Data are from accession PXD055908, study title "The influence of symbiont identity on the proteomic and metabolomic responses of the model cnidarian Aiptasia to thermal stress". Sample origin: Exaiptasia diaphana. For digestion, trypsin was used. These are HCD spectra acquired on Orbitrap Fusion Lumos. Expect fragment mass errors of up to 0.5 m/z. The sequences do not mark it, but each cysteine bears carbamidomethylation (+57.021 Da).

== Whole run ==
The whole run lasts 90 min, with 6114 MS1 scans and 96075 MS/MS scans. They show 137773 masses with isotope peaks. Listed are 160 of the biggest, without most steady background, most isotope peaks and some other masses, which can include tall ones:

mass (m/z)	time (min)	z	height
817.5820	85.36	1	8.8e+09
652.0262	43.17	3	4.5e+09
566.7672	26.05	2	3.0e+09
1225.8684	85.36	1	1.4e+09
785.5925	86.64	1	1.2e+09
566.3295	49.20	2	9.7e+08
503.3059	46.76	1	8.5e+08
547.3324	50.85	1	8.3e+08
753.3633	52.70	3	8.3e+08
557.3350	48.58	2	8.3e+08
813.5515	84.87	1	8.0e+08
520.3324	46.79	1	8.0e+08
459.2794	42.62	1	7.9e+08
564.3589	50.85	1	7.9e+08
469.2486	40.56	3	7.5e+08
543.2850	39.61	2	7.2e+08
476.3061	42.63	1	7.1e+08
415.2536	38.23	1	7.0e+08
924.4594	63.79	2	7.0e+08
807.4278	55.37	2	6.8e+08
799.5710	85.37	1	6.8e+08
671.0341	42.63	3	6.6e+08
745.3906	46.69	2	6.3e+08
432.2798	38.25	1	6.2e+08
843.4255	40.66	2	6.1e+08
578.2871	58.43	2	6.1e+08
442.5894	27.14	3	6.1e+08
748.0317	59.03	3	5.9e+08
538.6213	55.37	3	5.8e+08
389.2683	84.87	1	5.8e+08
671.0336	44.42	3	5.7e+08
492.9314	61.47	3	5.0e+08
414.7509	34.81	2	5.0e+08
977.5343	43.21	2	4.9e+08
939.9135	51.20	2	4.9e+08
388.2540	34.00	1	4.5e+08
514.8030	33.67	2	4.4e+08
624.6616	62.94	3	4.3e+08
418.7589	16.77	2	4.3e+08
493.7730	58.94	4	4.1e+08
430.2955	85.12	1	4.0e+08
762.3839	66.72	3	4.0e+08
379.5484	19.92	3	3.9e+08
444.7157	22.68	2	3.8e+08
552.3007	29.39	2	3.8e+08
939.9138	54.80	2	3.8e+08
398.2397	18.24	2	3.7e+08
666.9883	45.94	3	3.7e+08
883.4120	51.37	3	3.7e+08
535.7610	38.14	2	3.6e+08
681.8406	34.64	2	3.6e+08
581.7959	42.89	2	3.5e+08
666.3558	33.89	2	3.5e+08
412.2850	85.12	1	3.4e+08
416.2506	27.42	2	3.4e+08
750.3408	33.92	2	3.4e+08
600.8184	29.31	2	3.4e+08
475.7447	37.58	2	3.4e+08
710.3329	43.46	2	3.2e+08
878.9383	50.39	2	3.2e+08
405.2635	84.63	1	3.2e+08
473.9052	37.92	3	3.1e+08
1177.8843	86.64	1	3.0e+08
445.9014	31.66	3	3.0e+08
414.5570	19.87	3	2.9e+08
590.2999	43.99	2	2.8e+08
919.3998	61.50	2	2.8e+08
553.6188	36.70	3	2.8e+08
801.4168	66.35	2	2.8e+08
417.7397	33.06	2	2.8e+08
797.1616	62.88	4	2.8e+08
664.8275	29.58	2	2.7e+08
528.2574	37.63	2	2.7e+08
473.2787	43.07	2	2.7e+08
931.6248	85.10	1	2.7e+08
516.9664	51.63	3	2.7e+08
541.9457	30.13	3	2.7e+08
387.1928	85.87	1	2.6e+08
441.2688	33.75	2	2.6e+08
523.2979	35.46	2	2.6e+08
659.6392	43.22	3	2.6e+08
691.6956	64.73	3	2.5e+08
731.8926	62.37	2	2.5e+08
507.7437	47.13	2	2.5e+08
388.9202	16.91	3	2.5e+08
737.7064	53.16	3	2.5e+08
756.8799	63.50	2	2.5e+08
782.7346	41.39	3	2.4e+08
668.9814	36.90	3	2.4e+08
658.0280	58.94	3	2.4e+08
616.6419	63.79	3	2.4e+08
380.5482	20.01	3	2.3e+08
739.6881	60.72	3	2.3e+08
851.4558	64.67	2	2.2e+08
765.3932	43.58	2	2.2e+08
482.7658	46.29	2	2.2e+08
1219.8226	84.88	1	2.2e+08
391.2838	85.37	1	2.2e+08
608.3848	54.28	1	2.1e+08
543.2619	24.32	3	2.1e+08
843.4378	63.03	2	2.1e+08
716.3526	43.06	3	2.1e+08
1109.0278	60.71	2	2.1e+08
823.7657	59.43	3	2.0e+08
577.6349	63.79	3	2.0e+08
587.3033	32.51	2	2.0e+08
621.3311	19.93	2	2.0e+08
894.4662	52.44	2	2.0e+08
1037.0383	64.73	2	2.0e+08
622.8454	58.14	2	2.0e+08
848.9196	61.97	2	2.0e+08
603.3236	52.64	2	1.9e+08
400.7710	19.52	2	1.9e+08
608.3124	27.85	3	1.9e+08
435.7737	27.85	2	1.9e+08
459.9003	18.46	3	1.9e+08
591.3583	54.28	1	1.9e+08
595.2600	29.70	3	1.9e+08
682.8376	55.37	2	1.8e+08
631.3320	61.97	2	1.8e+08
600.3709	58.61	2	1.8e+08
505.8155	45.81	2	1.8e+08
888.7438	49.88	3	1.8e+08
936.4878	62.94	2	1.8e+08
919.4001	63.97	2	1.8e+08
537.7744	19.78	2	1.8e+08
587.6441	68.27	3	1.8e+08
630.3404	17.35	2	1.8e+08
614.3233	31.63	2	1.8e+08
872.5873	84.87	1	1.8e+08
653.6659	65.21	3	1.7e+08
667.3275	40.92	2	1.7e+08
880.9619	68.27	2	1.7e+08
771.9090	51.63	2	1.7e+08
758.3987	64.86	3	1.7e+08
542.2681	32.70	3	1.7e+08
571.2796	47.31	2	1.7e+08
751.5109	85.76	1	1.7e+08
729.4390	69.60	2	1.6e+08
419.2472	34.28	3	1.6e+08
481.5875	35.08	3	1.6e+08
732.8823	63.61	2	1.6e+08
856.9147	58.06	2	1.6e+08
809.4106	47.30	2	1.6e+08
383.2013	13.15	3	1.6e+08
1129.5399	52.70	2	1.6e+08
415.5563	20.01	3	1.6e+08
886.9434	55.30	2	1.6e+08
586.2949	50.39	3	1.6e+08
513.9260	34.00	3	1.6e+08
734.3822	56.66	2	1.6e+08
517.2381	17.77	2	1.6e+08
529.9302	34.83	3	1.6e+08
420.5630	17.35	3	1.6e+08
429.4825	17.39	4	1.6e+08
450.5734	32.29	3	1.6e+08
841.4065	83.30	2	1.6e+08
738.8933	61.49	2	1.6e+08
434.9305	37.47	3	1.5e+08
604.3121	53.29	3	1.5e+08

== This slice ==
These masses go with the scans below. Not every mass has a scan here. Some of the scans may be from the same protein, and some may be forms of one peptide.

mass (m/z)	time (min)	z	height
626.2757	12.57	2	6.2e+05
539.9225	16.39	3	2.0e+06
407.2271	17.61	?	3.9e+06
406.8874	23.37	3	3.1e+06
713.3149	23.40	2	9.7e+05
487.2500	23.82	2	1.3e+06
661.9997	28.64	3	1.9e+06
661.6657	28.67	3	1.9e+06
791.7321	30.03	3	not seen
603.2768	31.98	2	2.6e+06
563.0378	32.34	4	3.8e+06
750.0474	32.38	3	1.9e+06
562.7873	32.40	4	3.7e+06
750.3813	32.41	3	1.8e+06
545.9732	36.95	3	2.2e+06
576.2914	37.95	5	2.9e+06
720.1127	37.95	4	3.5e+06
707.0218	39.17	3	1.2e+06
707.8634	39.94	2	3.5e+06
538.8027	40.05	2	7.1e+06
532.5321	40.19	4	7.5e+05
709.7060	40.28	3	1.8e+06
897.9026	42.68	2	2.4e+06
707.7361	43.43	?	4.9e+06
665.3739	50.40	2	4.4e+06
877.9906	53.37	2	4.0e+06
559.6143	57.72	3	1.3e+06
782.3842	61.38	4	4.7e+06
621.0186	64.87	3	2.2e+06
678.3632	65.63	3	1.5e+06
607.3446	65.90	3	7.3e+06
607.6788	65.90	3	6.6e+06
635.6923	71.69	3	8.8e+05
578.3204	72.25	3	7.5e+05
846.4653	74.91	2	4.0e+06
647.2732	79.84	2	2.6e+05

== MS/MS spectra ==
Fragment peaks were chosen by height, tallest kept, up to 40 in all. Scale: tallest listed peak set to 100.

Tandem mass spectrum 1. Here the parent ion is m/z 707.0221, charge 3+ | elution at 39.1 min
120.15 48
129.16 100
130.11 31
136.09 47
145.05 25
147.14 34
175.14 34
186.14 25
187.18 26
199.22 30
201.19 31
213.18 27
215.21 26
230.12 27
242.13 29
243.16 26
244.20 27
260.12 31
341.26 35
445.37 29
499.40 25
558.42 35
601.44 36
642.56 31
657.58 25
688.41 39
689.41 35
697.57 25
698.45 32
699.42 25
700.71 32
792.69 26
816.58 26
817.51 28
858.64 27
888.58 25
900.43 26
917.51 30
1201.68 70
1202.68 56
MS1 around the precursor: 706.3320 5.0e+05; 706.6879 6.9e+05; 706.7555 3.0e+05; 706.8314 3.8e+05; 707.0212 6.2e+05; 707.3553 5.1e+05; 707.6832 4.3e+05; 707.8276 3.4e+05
Match: SGDGSINANTPDTACVLGIKK isolated at M+1
Estimated probability: 99%
Alternatives: nothing close
Source protein: 6-phosphofructokinase (A0A913WX44)
Explained peaks: 129.16 is y1-H2O, 1201.68 is y11, 1202.68 is y11 isotope, 601.44 is y11 2+, 558.42 is y5, 147.14 is y1, 700.71 is parent-H2O 3+, 260.12 is b3, 642.56 is b14-H2O 2+, 917.51 is b10, 445.37 is y4, 242.13 is b3-H2O, 817.51 is y7, 792.69 is y15-H2O 2+, 900.43 is b10-NH3, 657.58 is y6, 145.05 is b2, 888.58 is y8

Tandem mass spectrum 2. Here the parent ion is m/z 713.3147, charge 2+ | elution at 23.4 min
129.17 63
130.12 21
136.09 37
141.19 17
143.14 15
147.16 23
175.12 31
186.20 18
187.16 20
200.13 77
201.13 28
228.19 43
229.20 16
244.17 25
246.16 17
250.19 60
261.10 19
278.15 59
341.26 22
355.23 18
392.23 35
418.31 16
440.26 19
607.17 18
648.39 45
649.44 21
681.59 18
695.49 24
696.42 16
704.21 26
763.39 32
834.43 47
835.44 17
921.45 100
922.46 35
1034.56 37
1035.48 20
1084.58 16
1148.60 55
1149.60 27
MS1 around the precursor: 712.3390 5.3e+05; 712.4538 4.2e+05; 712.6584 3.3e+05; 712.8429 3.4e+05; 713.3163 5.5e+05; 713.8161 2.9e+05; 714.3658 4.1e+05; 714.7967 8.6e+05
Match: NYNLSADTENER
Estimated probability: 99%
Alternatives: nothing close
Source protein: Arf-GAP with dual PH domain-containing protein 1-like (A0A913Y9P8)
Explained peaks: 921.45 is y8, 250.19 is a2, 278.15 is b2, 1148.60 is y10, 834.43 is y7, 648.39 is y5, 136.09 is immonium Y, 1034.56 is y9, 392.23 is b3, 922.46 is y8 isotope, 763.39 is y6, 175.12 is y1, 1149.60 is y10 isotope, 704.21 is parent-H2O 2+, 649.44 is y5 isotope, 1035.48 is y9 isotope, 261.10 is b2-NH3, 835.44 is y7 isotope, 418.31 is y3

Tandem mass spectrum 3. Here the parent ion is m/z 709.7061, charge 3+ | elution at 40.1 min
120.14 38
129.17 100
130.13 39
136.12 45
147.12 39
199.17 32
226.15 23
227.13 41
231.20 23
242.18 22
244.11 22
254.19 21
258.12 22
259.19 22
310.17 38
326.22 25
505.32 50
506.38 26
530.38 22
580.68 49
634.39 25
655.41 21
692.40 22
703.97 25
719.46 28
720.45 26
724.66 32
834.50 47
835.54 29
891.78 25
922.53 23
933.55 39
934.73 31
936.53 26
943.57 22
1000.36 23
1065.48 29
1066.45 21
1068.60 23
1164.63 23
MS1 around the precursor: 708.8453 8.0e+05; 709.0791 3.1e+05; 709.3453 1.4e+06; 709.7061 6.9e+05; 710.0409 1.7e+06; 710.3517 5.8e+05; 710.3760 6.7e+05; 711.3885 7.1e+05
Match: KLQEQLQEAHIELQEYK
Estimated probability: 90%
Alternatives: nothing close
Source protein: Protein phosphatase 1 regulatory subunit 12B (A0A913Y3Q6)
Explained peaks: 129.17 is y1-H2O, 136.12 is immonium Y, 147.12 is y1, 310.17 is y2, 724.66 is b12 2+, 703.97 is parent-H2O 3+, 1068.60 is b9, 1000.36 is y16 2+, 922.53 is y7, 530.38 is y8 2+, 943.57 is y15 2+, 242.18 is b2

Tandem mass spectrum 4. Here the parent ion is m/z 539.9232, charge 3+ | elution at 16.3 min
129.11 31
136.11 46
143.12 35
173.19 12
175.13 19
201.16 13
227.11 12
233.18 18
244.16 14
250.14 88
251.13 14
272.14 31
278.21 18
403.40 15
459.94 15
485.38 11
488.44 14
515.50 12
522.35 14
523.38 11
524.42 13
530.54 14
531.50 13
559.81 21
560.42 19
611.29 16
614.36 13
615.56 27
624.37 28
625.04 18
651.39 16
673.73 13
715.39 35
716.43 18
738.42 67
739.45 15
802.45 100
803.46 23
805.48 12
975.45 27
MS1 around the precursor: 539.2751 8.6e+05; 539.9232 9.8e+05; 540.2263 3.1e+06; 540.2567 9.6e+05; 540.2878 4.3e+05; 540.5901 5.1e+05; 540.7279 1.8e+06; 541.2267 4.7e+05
Match: unknown

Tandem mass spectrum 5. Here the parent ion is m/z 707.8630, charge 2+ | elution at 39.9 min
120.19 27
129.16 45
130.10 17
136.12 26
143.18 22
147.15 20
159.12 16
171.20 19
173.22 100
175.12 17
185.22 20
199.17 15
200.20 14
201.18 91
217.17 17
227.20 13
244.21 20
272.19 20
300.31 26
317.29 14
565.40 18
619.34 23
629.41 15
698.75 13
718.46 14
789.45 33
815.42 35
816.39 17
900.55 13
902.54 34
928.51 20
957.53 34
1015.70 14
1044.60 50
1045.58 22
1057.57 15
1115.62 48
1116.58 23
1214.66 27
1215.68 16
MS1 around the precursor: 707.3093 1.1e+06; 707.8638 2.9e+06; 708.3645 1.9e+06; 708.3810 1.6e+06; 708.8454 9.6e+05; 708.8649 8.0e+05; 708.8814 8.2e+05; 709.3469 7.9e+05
Match: TVVASGGYDTFAVK
Estimated probability: 99%
Alternatives: nothing close
Source protein: Peptidase M12B domain-containing protein (A0A913XQI8)
Explained peaks: 173.22 is a2, 201.18 is b2, 1044.60 is y10, 1115.62 is y11, 129.16 is y1-H2O, 957.53 is y9, 120.19 is immonium F, 1214.66 is y12, 136.12 is immonium Y, 300.31 is b3, 1116.58 is y11 isotope, 1045.58 is y10 isotope, 272.19 is a3, 147.15 is y1, 565.40 is y5, 1215.68 is y12 isotope, 317.29 is y3, 698.75 is parent-H2O 2+, 900.55 is y8

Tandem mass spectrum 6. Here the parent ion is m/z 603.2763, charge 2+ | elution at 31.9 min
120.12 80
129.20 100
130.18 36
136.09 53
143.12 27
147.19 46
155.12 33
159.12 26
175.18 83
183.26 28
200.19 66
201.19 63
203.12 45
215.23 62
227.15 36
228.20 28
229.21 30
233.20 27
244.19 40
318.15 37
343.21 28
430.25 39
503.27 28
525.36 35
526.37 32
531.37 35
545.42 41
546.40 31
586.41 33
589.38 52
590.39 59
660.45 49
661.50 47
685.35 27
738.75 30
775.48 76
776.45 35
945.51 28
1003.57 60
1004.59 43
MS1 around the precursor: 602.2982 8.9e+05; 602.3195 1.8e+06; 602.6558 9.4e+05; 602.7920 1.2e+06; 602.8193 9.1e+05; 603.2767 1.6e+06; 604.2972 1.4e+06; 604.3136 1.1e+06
Match: [+42.0106]-CDIDELKDR
Estimated probability: 99%
Alternatives: nothing close
Source protein: Uncharacterized protein (A0A913XKX3)
Explained peaks: 175.18 is y1, 775.48 is y6, 1003.57 is y8, 660.45 is y5, 203.12 is b1, 1004.59 is y8 isotope, 318.15 is b2, 531.37 is y4, 776.45 is y6 isotope

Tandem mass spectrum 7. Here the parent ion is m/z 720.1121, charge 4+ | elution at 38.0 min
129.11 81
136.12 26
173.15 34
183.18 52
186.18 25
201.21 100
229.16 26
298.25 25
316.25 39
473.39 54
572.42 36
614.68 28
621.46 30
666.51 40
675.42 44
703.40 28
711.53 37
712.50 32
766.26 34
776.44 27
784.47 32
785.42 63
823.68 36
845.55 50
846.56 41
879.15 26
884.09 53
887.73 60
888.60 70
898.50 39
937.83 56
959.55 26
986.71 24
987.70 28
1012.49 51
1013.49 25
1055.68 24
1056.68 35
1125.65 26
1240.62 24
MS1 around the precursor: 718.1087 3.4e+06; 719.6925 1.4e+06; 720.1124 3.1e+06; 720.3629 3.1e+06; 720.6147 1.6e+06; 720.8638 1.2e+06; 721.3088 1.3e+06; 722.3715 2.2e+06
Match: EVSEGKFQVVEDSLCSGNKPDVPTKK
Estimated probability: 90%
Alternatives: nothing close
Source protein: Peptidase M12B domain-containing protein (A0A913XQI8)
Explained peaks: 201.21 is a2, 129.11 is y1-H2O, 937.83 is y17 2+, 473.39 is y4, 884.09 is y24 3+, 845.55 is b15-H2O 2+, 316.25 is b3, 823.68 is y15 2+, 572.42 is y5, 766.26 is y14 2+, 784.47 is y7, 229.16 is b2, 879.15 is y16-H2O 2+, 298.25 is b3-H2O, 986.71 is b9-H2O or y18 2+

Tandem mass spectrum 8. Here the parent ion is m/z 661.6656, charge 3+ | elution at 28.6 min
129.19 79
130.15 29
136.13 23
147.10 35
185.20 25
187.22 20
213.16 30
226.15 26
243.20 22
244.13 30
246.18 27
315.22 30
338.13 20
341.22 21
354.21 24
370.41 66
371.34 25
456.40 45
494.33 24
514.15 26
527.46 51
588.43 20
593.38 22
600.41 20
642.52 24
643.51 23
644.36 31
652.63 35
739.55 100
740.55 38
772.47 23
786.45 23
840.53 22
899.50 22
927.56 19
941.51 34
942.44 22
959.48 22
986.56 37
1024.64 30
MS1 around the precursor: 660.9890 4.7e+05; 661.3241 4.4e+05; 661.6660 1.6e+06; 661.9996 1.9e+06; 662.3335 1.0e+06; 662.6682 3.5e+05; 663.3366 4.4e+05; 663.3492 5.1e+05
Match: ENQCIAKDPSTPDAPIVK
Estimated probability: 99%
Alternatives: nothing close
Source protein: Peptidase M12B domain-containing protein (A0A913XQI8)
Explained peaks: 739.55 is y7, 129.19 is y1-H2O, 370.41 is y7 2+, 527.46 is y5, 456.40 is y4, 740.55 is y7 isotope, 147.10 is y1, 941.51 is b8-H2O, 244.13 is b2, 1024.64 is y10, 246.18 is y2, 226.15 is b2-H2O, 514.15 is b4-H2O, 354.21 is b3-H2O, 642.52 is y6, 840.53 is y8, 959.48 is b8, 927.56 is y9 or y17 2+

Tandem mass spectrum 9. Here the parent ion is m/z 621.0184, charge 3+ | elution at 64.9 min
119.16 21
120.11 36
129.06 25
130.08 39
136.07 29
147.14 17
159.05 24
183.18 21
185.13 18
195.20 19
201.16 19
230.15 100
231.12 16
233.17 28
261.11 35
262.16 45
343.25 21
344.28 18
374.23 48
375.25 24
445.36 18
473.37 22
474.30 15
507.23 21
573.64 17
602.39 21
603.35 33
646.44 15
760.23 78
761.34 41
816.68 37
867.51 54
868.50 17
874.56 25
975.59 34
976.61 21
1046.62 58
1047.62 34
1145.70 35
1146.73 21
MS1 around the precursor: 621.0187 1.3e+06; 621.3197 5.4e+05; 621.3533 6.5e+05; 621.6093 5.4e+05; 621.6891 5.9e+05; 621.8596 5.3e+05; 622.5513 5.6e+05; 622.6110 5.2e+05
Match: TQLPYLVATIDETLRK
Estimated probability: 99%
Alternatives: nothing close
Source protein: Steroid 21-hydroxylase (A0A913YU90)
Explained peaks: 230.15 is b2, 760.23 is y13 2+, 1046.62 is y9, 130.08 is y1-NH3, 816.68 is y14 2+, 1145.70 is y10, 975.59 is y8, 1047.62 is y9 isotope, 603.35 is b5, 136.07 is immonium Y, 129.06 is y1-H2O, 874.56 is y7, 507.23 is y13 3+, 1146.73 is y10 isotope, 976.61 is y8 isotope, 343.25 is b3, 573.64 is y10 2+, 147.14 is y1, 646.44 is y5

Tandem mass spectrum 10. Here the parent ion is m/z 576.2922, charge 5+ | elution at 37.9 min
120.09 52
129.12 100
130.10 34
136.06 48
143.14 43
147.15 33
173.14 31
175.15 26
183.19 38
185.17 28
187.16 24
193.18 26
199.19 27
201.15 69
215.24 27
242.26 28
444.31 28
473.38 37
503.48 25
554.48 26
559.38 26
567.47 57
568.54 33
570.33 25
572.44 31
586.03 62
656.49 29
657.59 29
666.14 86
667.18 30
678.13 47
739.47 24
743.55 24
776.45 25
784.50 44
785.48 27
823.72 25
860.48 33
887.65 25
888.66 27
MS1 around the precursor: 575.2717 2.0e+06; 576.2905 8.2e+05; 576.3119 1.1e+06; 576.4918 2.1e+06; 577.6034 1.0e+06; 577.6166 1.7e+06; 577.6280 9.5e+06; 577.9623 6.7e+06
The same neutral mass as scan 7, in a different charge state and at about the same time. Shared peaks include scan 7's y4, y5, y7 and y15 2+.
Match: EVSEGKFQVVEDSLCSGNKPDVPTKK
Estimated probability: 90%
Alternatives: nothing close
Source protein: Peptidase M12B domain-containing protein (A0A913XQI8)
Explained peaks: 129.12 is y1-H2O, 666.14 is y12 2+, 201.15 is a2, 586.03 is y11 2+, 120.09 is immonium F, 784.50 is y7, 473.38 is y4, 147.15 is y1, 572.44 is y5, 785.48 is y7 isotope, 554.48 is y5-H2O, 823.72 is y15 2+

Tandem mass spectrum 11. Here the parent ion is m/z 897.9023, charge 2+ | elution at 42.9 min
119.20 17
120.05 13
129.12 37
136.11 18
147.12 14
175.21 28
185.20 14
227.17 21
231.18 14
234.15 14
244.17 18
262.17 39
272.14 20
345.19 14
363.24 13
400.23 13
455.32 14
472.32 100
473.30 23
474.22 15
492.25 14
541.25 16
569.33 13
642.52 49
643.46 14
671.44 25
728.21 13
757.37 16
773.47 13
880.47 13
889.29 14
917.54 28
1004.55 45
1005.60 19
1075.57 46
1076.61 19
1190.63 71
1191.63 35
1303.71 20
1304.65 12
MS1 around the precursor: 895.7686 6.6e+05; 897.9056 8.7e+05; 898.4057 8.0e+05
Match: TCTEIDASCDGIPLSR
Estimated probability: 98%
Alternatives: nothing close
Source protein: Uncharacterized protein (A0A913XB25)
Explained peaks: 472.32 is y4, 1190.63 is y11, 642.52 is y6, 1075.57 is y10, 1004.55 is y9, 262.17 is y2 or b2, 1191.63 is y11 isotope, 175.21 is y1, 917.54 is y8, 473.30 is y4 isotope, 1303.71 is y12, 1076.61 is y10 isotope, 1005.60 is y9 isotope, 244.17 is b2-H2O or y2-H2O, 757.37 is y7, 234.15 is a2, 643.46 is y6 isotope, 455.32 is y4-NH3, 889.29 is parent-H2O 2+, 492.25 is b4, 345.19 is b3-H2O, 773.47 is b7-H2O, 363.24 is b3, 1304.65 is y12 isotope

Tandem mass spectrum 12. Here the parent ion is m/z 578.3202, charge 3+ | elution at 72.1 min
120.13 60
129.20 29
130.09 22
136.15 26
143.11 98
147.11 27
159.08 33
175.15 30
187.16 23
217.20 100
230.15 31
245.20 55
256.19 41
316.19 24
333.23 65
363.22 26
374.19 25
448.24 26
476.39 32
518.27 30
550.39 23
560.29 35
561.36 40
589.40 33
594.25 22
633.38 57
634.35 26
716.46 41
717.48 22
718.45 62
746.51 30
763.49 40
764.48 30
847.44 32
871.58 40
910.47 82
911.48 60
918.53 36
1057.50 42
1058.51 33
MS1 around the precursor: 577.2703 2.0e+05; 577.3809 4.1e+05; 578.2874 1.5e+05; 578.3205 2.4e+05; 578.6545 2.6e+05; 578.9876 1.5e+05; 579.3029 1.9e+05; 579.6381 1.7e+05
Compared with scan 9, the neutral mass is about 128.09 Da lighter. Shared peaks include that scan's b2. Shifted by that mass: scan 9's y5 to 518.27 (y4 here), y7 to 746.51 (y6 here), y8 to 847.44 (y7 here), y9 to 918.53 (y8 here).
Match: TQLPYLVATIDETLR
Estimated probability: 99%
Alternatives: nothing close
Source protein: Steroid 21-hydroxylase (A0A913YU90)
Explained peaks: 633.38 is y5, 716.46 is b6, 918.53 is y8, 847.44 is y7, 230.15 is b2, 175.15 is y1, 746.51 is y6, 518.27 is y4, 136.15 is immonium Y, 634.35 is y5 isotope, 374.19 is y6 2+, 717.48 is b6 isotope

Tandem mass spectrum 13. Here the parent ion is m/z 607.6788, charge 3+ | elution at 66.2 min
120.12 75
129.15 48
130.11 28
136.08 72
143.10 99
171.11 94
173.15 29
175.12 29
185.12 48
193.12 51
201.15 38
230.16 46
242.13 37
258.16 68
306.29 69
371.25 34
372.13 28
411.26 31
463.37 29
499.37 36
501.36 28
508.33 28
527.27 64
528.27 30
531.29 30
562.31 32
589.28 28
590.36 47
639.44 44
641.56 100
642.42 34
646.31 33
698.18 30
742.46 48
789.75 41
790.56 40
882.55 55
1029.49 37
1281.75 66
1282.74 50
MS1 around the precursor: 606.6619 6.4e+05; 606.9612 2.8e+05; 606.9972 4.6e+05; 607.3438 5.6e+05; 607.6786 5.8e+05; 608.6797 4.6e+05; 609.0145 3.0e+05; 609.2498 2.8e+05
Match: GLAPSLPEDLYYLIKK isolated at M+1
Estimated probability: 90%
Alternatives: nothing close
Source protein: Small ribosomal subunit protein uS15 (A0A913WWA8)
Explained peaks: 641.56 is y10 2+, 143.10 is a2, 171.11 is b2, 136.08 is immonium Y, 1281.75 is y10, 527.27 is y13 3+, 1282.74 is y10 isotope, 129.15 is y1-H2O, 789.75 is y13 2+, 242.13 is b3, 698.18 is y11 2+, 501.36 is y4

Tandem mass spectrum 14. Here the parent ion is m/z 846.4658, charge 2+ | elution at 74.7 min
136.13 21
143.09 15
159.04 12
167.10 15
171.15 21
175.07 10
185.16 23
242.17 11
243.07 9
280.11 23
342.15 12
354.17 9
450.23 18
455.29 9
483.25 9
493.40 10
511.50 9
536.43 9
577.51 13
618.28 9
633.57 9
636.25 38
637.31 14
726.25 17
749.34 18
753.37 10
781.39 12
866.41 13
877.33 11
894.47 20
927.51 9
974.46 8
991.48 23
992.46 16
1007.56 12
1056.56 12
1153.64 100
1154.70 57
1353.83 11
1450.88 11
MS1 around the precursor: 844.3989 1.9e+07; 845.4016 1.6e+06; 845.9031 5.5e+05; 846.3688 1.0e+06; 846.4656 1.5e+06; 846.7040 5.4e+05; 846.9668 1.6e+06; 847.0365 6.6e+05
Match: GLAPSLPEDLYYLIK
Estimated probability: 99%
Alternatives: nothing close
Source protein: Small ribosomal subunit protein uS15 (A0A913WWA8)
Explained peaks: 1153.64 is y9, 1154.70 is y9 isotope, 636.25 is b7, 171.15 is b2, 136.13 is immonium Y, 726.25 is y12 2+, 143.09 is a2, 637.31 is b7 isotope, 577.51 is y9 2+, 1056.56 is y8, 242.17 is b3, 1353.83 is y11, 1450.88 is y12, 536.43 is y4, 455.29 is y7-H2O 2+, 927.51 is y7, 618.28 is b7-H2O

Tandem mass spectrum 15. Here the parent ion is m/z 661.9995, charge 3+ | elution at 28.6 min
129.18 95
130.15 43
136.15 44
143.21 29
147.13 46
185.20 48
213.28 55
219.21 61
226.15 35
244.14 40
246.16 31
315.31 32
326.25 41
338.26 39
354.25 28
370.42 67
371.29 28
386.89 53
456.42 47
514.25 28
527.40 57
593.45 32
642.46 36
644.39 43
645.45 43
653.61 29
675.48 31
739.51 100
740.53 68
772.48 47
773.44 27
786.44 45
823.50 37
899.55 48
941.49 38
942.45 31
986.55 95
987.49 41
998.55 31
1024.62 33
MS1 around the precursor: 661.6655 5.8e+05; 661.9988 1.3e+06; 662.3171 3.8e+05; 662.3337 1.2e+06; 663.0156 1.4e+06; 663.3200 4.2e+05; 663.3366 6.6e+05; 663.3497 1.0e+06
Match: ENQCIAKDPSTPDAPIVK isolated at M+1
Estimated probability: 99%
Alternatives: nothing close
Source protein: Peptidase M12B domain-containing protein (A0A913XQI8)
Explained peaks: 739.51 is y7, 129.18 is y1-H2O, 370.42 is y7 2+, 527.40 is y5, 456.42 is y4, 147.13 is y1, 645.45 is b5, 244.14 is b2, 941.49 is b8-H2O, 642.46 is y6, 226.15 is b2-H2O, 1024.62 is y10, 246.16 is y2, 354.25 is b3-H2O, 514.25 is b4-H2O

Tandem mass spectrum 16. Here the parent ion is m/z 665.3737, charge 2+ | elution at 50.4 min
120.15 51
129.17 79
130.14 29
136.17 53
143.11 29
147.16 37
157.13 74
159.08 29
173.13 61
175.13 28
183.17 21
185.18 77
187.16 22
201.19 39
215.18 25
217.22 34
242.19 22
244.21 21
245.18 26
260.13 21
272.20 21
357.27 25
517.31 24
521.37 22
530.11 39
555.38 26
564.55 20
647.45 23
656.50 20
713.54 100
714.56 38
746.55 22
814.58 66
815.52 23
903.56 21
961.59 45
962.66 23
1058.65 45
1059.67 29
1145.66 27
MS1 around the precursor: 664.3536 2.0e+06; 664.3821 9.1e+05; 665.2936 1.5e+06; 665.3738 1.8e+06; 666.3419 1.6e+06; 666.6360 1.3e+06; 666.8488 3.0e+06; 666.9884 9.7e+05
Match: AISPFTPVQELK
Estimated probability: 99%
Alternatives: nothing close
Source protein: 6-phosphofructokinase (A0A913WX44)
Explained peaks: 713.54 is y6, 129.17 is y1-H2O, 185.18 is b2, 157.13 is a2, 814.58 is y7, 120.15 is immonium F, 1058.65 is y9, 961.59 is y8, 530.11 is y9 2+, 714.56 is y6 isotope, 147.16 is y1, 1059.67 is y9 isotope, 1145.66 is y10, 357.27 is y6 2+, 517.31 is y4, 962.66 is y8 isotope, 815.52 is y7 isotope, 242.19 is y2-H2O, 244.21 is a3, 260.13 is y2, 272.20 is b3, 656.50 is parent-H2O 2+, 564.55 is y10-H2O 2+

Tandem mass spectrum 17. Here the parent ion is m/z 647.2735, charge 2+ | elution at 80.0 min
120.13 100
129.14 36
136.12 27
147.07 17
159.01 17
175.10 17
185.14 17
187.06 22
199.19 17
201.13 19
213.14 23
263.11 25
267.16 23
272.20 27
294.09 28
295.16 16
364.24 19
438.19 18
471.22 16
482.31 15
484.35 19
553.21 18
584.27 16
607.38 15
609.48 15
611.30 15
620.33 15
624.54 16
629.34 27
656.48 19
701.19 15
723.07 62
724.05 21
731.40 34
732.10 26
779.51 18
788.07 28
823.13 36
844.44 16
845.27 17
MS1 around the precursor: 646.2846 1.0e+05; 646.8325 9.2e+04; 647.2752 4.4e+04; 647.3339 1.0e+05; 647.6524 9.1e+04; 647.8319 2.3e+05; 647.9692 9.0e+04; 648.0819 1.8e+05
Match: no peptide assigned

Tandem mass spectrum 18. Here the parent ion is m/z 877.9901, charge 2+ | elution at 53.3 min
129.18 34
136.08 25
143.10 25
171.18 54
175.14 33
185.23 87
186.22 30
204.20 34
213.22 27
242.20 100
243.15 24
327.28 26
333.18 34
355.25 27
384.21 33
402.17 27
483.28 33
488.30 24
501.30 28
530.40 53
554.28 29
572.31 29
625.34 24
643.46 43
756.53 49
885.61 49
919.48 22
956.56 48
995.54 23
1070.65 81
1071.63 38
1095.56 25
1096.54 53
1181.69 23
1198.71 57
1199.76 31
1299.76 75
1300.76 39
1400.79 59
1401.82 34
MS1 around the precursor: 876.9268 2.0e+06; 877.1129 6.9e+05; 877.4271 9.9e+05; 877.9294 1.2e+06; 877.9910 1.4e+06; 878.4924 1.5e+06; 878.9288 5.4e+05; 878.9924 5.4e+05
Match: VAALTTQNAELINQLR
Estimated probability: 99%
Alternatives: nothing close
Source protein: Uncharacterized protein (A0A913XKX3)
Explained peaks: 242.20 is b3, 1070.65 is y9, 1299.76 is y11, 1400.79 is y12, 1198.71 is y10, 171.18 is b2, 530.40 is y4, 885.61 is y7, 756.53 is y6, 956.56 is y8, 643.46 is y5, 1300.76 is y11 isotope, 1071.63 is y9 isotope, 1401.82 is y12 isotope, 175.14 is y1, 1199.76 is y10 isotope, 355.25 is b4, 327.28 is a4, 1095.56 is b11-NH3, 143.10 is a2, 625.34 is y5-H2O, 1181.69 is y10-NH3

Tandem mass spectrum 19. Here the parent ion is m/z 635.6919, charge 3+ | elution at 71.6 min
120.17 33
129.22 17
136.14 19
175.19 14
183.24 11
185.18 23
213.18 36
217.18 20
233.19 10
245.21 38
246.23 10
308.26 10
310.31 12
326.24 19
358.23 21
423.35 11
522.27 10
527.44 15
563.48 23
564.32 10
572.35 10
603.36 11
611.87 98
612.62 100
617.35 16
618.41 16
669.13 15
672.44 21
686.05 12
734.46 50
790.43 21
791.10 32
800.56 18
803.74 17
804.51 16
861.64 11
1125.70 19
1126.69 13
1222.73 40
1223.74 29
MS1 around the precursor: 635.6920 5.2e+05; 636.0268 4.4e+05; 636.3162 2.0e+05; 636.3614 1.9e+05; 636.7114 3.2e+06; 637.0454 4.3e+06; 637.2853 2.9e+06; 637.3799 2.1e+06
Match: DPLPFLPPLDKPTWLR
Estimated probability: 99%
Alternatives: nothing close
Source protein: U1 small nuclear ribonucleoprotein 70 kDa (A0A913XH66)
Explained peaks: 611.87 is y10 2+, 1222.73 is y10, 213.18 is b2, 120.17 is immonium F, 1223.74 is y10 isotope, 185.18 is a2, 563.48 is y9 2+, 790.43 is y13 2+, 672.44 is y5, 326.24 is b3, 1125.70 is y9, 800.56 is y6, 617.35 is b11 2+, 527.44 is y13 3+, 175.19 is y1, 1126.69 is y9 isotope, 423.35 is b4, 308.26 is b3-H2O

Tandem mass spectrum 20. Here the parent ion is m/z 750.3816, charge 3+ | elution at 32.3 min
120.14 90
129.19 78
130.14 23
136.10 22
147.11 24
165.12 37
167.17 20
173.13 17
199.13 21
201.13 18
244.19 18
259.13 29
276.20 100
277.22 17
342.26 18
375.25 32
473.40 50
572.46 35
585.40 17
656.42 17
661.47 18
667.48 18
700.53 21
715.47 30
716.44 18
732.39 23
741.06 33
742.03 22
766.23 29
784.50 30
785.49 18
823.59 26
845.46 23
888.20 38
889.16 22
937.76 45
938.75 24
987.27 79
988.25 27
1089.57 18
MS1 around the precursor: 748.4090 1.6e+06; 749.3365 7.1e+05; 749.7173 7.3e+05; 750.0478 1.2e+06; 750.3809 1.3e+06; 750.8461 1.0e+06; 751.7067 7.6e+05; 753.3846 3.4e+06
Match: FQVVEDSLCSGNKPDVPTKK isolated at M+1
Estimated probability: 99%
Alternatives: nothing close
Source protein: Peptidase M12B domain-containing protein (A0A913XQI8)
Explained peaks: 276.20 is b2, 120.14 is immonium F, 987.27 is y18 2+, 129.19 is y1-H2O, 473.40 is y4, 937.76 is y17 2+, 888.20 is y16 2+, 572.46 is y5, 375.25 is b3, 784.50 is y7, 766.23 is y14 2+, 259.13 is b2-NH3, 823.59 is y15 2+, 147.11 is y1, 785.49 is y7 isotope, 585.40 is b5-H2O

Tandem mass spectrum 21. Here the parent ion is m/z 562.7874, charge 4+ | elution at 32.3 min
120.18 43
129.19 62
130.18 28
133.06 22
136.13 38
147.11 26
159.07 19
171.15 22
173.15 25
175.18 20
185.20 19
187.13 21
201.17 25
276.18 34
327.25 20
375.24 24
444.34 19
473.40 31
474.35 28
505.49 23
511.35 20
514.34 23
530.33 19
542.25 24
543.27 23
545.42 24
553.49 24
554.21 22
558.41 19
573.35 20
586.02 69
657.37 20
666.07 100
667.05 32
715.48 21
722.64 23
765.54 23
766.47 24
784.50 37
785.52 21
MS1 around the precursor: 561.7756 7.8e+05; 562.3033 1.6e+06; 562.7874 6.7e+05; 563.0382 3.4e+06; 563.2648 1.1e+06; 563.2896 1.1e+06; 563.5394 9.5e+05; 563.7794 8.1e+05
Relative to scan 10, this peptide measures about 629.30 Da lighter. Shared peaks include scan 10's y1, y4, y7, y11 2+ and y12 2+.
Match: FQVVEDSLCSGNKPDVPTKK
Estimated probability: 99%
Alternatives: nothing close
Source protein: Peptidase M12B domain-containing protein (A0A913XQI8)
Explained peaks: 666.07 is y12 2+, 586.02 is y11 2+, 129.19 is y1-H2O, 120.18 is immonium F, 784.50 is y7, 276.18 is b2, 473.40 is y4, 147.11 is y1, 375.24 is b3, 542.25 is y10 2+, 722.64 is y13 2+, 785.52 is y7 isotope, 558.41 is parent-H2O 4+

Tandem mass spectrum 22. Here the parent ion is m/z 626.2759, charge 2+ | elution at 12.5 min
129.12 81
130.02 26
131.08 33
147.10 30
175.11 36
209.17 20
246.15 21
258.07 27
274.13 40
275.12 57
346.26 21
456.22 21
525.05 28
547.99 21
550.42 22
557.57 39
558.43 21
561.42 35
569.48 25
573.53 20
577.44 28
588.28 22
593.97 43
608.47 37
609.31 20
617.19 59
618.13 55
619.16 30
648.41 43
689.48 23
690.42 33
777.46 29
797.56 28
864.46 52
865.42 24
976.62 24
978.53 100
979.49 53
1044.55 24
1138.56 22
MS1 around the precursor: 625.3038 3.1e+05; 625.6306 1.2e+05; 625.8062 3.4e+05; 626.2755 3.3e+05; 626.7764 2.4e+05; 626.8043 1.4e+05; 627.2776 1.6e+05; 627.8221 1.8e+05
Match: ICNSEACAAGAK
Estimated probability: 99%
Alternatives: nothing close
Source protein: Peptidase M12B domain-containing protein (A0A913XQI8)
Explained peaks: 978.53 is y10, 129.12 is y1-H2O, 617.19 is parent-H2O 2+, 275.12 is y3, 979.49 is y10 isotope, 864.46 is y9, 648.41 is y7, 274.13 is b2, 147.10 is y1, 777.46 is y8, 577.44 is y6, 865.42 is y9 isotope, 1138.56 is y11, 246.15 is a2, 346.26 is y4

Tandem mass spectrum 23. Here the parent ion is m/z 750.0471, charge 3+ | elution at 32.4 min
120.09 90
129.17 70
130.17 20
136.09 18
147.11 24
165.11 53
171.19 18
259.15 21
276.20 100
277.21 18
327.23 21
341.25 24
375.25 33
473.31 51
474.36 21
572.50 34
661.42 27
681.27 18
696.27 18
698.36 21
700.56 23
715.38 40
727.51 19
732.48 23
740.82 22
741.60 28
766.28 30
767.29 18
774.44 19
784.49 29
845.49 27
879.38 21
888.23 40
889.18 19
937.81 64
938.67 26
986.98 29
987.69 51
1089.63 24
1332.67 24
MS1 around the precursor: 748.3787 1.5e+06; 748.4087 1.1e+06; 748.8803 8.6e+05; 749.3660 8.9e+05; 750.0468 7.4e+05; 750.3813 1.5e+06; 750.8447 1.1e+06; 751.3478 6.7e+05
The same neutral mass as scan 21, at another charge and at about the same time. Recurring here: scan 21's b2, b3, y1, y4 and y7.
Match: FQVVEDSLCSGNKPDVPTKK
Estimated probability: 90%
Alternatives: nothing close
Source protein: Peptidase M12B domain-containing protein (A0A913XQI8)
Explained peaks: 276.20 is b2, 120.09 is immonium F, 129.17 is y1-H2O, 937.81 is y17 2+, 473.31 is y4, 987.69 is b18 2+, 888.23 is y16 2+, 572.50 is y5, 375.25 is b3, 766.28 is y14 2+, 986.98 is y18 2+, 784.49 is y7, 147.11 is y1, 259.15 is b2-NH3

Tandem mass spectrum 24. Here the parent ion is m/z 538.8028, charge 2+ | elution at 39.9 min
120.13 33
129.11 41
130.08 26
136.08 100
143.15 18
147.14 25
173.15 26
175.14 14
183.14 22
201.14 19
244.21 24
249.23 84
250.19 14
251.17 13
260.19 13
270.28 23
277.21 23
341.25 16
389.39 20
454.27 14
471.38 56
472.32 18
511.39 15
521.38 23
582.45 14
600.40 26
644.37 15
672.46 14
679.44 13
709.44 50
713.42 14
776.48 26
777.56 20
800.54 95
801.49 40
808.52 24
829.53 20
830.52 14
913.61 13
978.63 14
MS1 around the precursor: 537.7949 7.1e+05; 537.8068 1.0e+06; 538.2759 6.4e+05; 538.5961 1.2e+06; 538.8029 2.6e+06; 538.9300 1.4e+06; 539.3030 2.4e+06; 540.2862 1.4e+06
Match: YLSIEPNLK
Estimated probability: 99%
Alternatives: nothing close
Source protein: Carboxylic ester hydrolase (A0A913XQL8)
Explained peaks: 800.54 is y7, 249.23 is a2, 471.38 is y4, 129.11 is y1-H2O, 801.49 is y7 isotope, 600.40 is y5, 147.14 is y1, 277.21 is b2, 472.32 is y4 isotope, 713.42 is y6, 260.19 is y2, 913.61 is y8

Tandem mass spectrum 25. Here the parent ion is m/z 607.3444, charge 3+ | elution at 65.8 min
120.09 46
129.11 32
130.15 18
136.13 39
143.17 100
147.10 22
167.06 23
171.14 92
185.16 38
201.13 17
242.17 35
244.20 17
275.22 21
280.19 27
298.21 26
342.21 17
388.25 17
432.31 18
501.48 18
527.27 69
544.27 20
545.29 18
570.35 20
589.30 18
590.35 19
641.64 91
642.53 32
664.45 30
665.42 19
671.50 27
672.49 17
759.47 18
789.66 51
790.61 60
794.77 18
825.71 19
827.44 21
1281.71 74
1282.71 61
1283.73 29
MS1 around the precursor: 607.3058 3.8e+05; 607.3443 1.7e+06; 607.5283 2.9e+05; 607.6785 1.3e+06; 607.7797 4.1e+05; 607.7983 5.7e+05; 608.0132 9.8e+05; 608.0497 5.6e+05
Compared with scan 14, this peptide measures about 128.09 Da heavier. The peaks in common include scan 14's b2 and b3. Shifted by that mass, divided by the ion's charge: scan 14's y4 to 664.45 (y5 here), y9 to 1281.71 (y10 here), y9 2+ to 641.64 (y10 2+ here).
Match: GLAPSLPEDLYYLIKK
Estimated probability: 99%
Alternatives: nothing close
Source protein: Small ribosomal subunit protein uS15 (A0A913WWA8)
Explained peaks: 143.17 is a2, 171.14 is b2, 641.64 is y10 2+, 1281.71 is y10, 527.27 is y13 3+, 1282.71 is y10 isotope, 789.66 is y13 2+, 136.13 is immonium Y, 242.17 is b3, 129.11 is y1-H2O, 664.45 is y5, 147.10 is y1, 275.22 is y2, 827.44 is y6, 825.71 is y14 2+, 501.48 is y4, 388.25 is y3

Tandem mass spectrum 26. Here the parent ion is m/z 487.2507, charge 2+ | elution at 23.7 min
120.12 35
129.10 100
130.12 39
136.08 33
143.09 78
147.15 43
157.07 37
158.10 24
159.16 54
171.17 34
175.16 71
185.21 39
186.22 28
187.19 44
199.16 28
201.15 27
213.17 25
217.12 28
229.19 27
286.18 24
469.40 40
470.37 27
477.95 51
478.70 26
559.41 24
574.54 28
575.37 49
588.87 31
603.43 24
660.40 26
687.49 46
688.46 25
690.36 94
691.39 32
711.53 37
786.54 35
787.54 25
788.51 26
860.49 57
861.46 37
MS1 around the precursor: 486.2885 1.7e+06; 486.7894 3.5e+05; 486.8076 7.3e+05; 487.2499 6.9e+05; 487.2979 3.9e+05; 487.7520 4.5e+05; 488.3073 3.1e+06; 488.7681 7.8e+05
Match: LGIDAEEAR
Estimated probability: 99%
Alternatives: nothing close
Source protein: Protein phosphatase 1 regulatory subunit 12B (A0A913Y3Q6)
Explained peaks: 690.36 is y6, 143.09 is a2, 175.16 is y1, 860.49 is y8, 477.95 is parent-H2O 2+, 575.37 is y5, 157.07 is y1-H2O, 861.46 is y8 isotope, 171.17 is b2, 691.39 is y6 isotope, 229.19 is y2-NH3

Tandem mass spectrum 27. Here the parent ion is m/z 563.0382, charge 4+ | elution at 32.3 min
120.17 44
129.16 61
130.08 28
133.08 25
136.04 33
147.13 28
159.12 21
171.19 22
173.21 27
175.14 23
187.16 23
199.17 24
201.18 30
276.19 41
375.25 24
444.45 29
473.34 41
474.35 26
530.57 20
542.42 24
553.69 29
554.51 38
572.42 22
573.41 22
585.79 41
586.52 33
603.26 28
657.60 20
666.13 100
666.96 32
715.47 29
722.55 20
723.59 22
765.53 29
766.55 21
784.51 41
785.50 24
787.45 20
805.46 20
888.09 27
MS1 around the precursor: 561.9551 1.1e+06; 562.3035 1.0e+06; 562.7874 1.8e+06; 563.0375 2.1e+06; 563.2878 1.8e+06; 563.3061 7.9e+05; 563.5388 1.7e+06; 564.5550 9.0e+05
Match: FQVVEDSLCSGNKPDVPTKK isolated at M+1
Estimated probability: 99%
Alternatives: nothing close
Source protein: Peptidase M12B domain-containing protein (A0A913XQI8)
Explained peaks: 666.13 is y12 2+, 129.16 is y1-H2O, 120.17 is immonium F, 585.79 is y11 2+, 276.19 is b2, 784.51 is y7, 473.34 is y4, 444.45 is y12 3+, 147.13 is y1, 603.26 is b5, 888.09 is y16 2+, 785.50 is y7 isotope, 375.25 is b3, 542.42 is y10 2+, 572.42 is y5, 805.46 is b7, 722.55 is y13 2+, 787.45 is b7-H2O

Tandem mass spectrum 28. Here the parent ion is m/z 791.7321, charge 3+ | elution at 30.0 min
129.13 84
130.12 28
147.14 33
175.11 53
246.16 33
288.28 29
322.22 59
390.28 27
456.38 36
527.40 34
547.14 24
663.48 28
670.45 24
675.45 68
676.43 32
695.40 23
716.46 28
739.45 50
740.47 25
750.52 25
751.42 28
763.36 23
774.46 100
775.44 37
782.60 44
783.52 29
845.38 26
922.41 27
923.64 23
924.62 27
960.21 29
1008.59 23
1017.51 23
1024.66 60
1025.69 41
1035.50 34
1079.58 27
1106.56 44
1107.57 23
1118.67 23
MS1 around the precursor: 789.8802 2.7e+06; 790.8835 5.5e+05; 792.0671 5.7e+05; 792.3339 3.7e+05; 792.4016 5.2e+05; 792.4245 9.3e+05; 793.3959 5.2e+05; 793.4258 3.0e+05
Against scan 8, this peptide measures about 390.20 Da heavier. Recurring here: scan 8's y1, y2, y4, y5, y7 and y10.
Match: SFRENQCIAKDPSTPDAPIVK
Estimated probability: 90%
Alternatives: nothing close
Source protein: Peptidase M12B domain-containing protein (A0A913XQI8)
Explained peaks: 129.13 is y1-H2O, 675.45 is b11 2+, 1024.66 is y10, 739.45 is y7, 1106.56 is b9, 1025.69 is y10 isotope, 456.38 is y4, 527.40 is y5, 1035.50 is b8, 147.14 is y1, 246.16 is y2, 922.41 is b7, 740.47 is y7 isotope, 1107.57 is b9 isotope, 1017.51 is b8-H2O

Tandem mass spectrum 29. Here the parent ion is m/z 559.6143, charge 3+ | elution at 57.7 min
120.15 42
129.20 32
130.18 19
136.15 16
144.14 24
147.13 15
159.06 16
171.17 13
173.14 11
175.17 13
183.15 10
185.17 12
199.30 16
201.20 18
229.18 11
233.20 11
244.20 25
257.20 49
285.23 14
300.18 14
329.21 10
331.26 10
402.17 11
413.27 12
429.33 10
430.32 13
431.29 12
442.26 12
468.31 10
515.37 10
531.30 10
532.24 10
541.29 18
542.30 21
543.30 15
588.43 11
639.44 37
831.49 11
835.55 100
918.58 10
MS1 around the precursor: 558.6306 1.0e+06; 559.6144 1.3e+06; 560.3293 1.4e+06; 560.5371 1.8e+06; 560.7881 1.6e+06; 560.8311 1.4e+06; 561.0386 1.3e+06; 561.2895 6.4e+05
Match: EKPCALFCQLWPK
Estimated probability: 90%
Alternatives: nothing close
Source protein: Peptidase M12B domain-containing protein (A0A913XQI8)
Explained peaks: 120.15 is immonium F, 129.20 is y1-H2O, 244.20 is y2, 159.06 is immonium W, 147.13 is y1, 430.32 is y3, 413.27 is y3-NH3, 831.49 is y6, 515.37 is b4

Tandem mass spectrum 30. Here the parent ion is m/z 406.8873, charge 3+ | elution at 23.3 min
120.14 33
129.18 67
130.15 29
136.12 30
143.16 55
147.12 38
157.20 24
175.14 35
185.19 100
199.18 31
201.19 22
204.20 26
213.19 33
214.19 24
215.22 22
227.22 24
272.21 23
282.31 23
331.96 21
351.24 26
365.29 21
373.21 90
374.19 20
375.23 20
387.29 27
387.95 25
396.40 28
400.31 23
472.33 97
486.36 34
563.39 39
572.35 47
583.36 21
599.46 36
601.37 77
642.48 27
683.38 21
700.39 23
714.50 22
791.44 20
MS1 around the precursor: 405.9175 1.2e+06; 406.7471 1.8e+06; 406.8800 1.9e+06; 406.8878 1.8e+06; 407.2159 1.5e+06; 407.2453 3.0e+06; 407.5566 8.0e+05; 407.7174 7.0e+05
Match: ENALEVYKRP
Estimated probability: 99%
Alternatives: nothing close
Source protein: Peptidase M12B domain-containing protein (A0A913XQI8)
Explained peaks: 563.39 is y4, 136.12 is immonium Y, 396.40 is y6 2+, 387.29 is y6-H2O 2+, 282.31 is y4 2+, 272.21 is y2, 400.31 is y3, 331.96 is y5 2+, 791.44 is y6

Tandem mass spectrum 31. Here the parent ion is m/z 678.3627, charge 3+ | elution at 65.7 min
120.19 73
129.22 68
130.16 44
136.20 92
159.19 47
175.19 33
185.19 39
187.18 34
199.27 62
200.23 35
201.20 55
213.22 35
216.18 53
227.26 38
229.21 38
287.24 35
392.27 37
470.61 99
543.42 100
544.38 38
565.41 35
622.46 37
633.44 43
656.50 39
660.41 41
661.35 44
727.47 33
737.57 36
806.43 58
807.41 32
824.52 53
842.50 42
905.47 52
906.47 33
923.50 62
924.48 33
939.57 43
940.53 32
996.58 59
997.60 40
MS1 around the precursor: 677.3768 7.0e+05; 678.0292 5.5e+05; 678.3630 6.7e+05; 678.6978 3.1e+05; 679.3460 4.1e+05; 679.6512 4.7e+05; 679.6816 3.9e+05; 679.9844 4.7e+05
Match: IHEELDSVLGPDALPLWK isolated at M+1
Estimated probability: 99%
Alternatives: nothing close
Source protein: Steroid 21-hydroxylase (A0A913YU90)
Explained peaks: 543.42 is y4, 923.50 is b8, 996.58 is y9, 806.43 is b7-H2O, 824.52 is b7, 905.47 is b8-H2O, 159.19 is immonium W, 939.57 is y8, 842.50 is y7, 997.60 is y9 isotope, 656.50 is y5, 544.38 is y4 isotope, 622.46 is b5, 906.47 is b8-H2O isotope, 727.47 is y6, 924.48 is b8 isotope, 940.53 is y8 isotope, 807.41 is b7-H2O isotope

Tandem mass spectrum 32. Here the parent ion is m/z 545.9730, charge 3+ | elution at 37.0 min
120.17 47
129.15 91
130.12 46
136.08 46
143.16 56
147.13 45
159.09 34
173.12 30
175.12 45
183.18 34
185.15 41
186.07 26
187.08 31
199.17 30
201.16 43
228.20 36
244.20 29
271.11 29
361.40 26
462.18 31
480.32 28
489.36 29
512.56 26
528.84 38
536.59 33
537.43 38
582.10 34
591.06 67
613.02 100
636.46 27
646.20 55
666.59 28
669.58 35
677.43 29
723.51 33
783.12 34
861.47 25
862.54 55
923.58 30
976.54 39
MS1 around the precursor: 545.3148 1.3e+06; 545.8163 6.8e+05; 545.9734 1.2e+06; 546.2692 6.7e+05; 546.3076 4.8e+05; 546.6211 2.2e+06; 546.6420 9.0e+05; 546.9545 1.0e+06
Match: AGGLLPAHDTQTILTK
Estimated probability: 99%
Alternatives: nothing close
Source protein: Small G protein signaling modulator 1 (A0A913XNT2)
Explained peaks: 613.02 is y11 2+, 129.15 is b2 or y1-H2O, 147.13 is y1, 528.84 is y9 2+, 669.58 is y12 2+, 783.12 is y15 2+, 582.10 is b12 2+, 271.11 is a4, 361.40 is y3

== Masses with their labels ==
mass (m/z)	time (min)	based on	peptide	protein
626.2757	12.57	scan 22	ICNSEACAAGAK	Peptidase M12B domain-containing protein (A0A913XQI8)
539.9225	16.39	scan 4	unassigned	-
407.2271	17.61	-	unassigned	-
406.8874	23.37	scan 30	ENALEVYKRP	Peptidase M12B domain-containing protein (A0A913XQI8)
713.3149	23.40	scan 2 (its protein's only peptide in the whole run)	NYNLSADTENER	Arf-GAP with dual PH domain-containing protein 1-like (A0A913Y9P8) (rests on one peptide)
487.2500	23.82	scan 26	LGIDAEEAR	Protein phosphatase 1 regulatory subunit 12B (A0A913Y3Q6)
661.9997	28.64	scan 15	ENQCIAKDPSTPDAPIVK isolated at M+1	Peptidase M12B domain-containing protein (A0A913XQI8)
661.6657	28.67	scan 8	ENQCIAKDPSTPDAPIVK	Peptidase M12B domain-containing protein (A0A913XQI8)
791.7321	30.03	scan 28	SFRENQCIAKDPSTPDAPIVK	Peptidase M12B domain-containing protein (A0A913XQI8)
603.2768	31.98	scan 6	[+42.0106]-CDIDELKDR	Uncharacterized protein (A0A913XKX3)
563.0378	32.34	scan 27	FQVVEDSLCSGNKPDVPTKK isolated at M+1	Peptidase M12B domain-containing protein (A0A913XQI8)
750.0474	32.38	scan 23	FQVVEDSLCSGNKPDVPTKK	Peptidase M12B domain-containing protein (A0A913XQI8)
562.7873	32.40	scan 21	FQVVEDSLCSGNKPDVPTKK	Peptidase M12B domain-containing protein (A0A913XQI8)
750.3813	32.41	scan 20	FQVVEDSLCSGNKPDVPTKK isolated at M+1	Peptidase M12B domain-containing protein (A0A913XQI8)
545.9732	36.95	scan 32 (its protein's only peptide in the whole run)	AGGLLPAHDTQTILTK	Small G protein signaling modulator 1 (A0A913XNT2) (rests on one peptide)
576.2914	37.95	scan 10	EVSEGKFQVVEDSLCSGNKPDVPTKK	Peptidase M12B domain-containing protein (A0A913XQI8)
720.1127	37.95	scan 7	EVSEGKFQVVEDSLCSGNKPDVPTKK	Peptidase M12B domain-containing protein (A0A913XQI8)
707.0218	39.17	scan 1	SGDGSINANTPDTACVLGIKK isolated at M+1	6-phosphofructokinase (A0A913WX44)
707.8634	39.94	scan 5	TVVASGGYDTFAVK	Peptidase M12B domain-containing protein (A0A913XQI8)
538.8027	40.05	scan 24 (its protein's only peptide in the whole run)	YLSIEPNLK	Carboxylic ester hydrolase (A0A913XQL8) (rests on one peptide)
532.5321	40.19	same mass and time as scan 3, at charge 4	KLQEQLQEAHIELQEYK	Protein phosphatase 1 regulatory subunit 12B (A0A913Y3Q6)
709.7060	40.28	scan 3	KLQEQLQEAHIELQEYK	Protein phosphatase 1 regulatory subunit 12B (A0A913Y3Q6)
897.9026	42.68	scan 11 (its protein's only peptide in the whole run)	TCTEIDASCDGIPLSR	Uncharacterized protein (A0A913XB25) (rests on one peptide)
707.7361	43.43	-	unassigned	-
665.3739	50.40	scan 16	AISPFTPVQELK	6-phosphofructokinase (A0A913WX44)
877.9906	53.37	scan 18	VAALTTQNAELINQLR	Uncharacterized protein (A0A913XKX3)
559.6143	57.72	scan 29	EKPCALFCQLWPK	Peptidase M12B domain-containing protein (A0A913XQI8)
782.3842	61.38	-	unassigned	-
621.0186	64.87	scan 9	TQLPYLVATIDETLRK	Steroid 21-hydroxylase (A0A913YU90)
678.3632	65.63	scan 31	IHEELDSVLGPDALPLWK isolated at M+1	Steroid 21-hydroxylase (A0A913YU90)
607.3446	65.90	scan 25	GLAPSLPEDLYYLIKK	Small ribosomal subunit protein uS15 (A0A913WWA8)
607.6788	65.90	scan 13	GLAPSLPEDLYYLIKK isolated at M+1	Small ribosomal subunit protein uS15 (A0A913WWA8)
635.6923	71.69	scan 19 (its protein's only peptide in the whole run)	DPLPFLPPLDKPTWLR	U1 small nuclear ribonucleoprotein 70 kDa (A0A913XH66) (rests on one peptide)
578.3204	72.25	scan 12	TQLPYLVATIDETLR	Steroid 21-hydroxylase (A0A913YU90)
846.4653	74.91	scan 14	GLAPSLPEDLYYLIK	Small ribosomal subunit protein uS15 (A0A913WWA8)
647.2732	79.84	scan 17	unassigned	-

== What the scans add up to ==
- Scans 1 and 16: 2 peptides of 6-phosphofructokinase (A0A913WX44). These scans cover residues 675-707 of its 745 residues.
- Scans 3 and 26: 2 peptides of Protein phosphatase 1 regulatory subunit 12B (A0A913Y3Q6). These scans cover residues 167-175 and 885-901 of its 962 residues.
- Scans 5, 7, 8, 10, 15, 20, 21, 22, 23, 27, 28, 29 and 30: 8 peptides of Peptidase M12B domain-containing protein (A0A913XQI8). These scans cover residues 546-591, 685-698, 864-889 and 1048-1057 of its 1057 residues.
- Scans 6 and 18: 2 peptides of Uncharacterized protein (A0A913XKX3). These scans cover residues 2-26 of its 139 residues.
- Scans 9, 12 and 31: 3 peptides of Steroid 21-hydroxylase (A0A913YU90). These scans cover residues 327-344 and 347-362 of its 498 residues.
- Scans 13, 14 and 25: 2 peptides of Small ribosomal subunit protein uS15 (A0A913WWA8). These scans cover residues 79-94 of its 151 residues.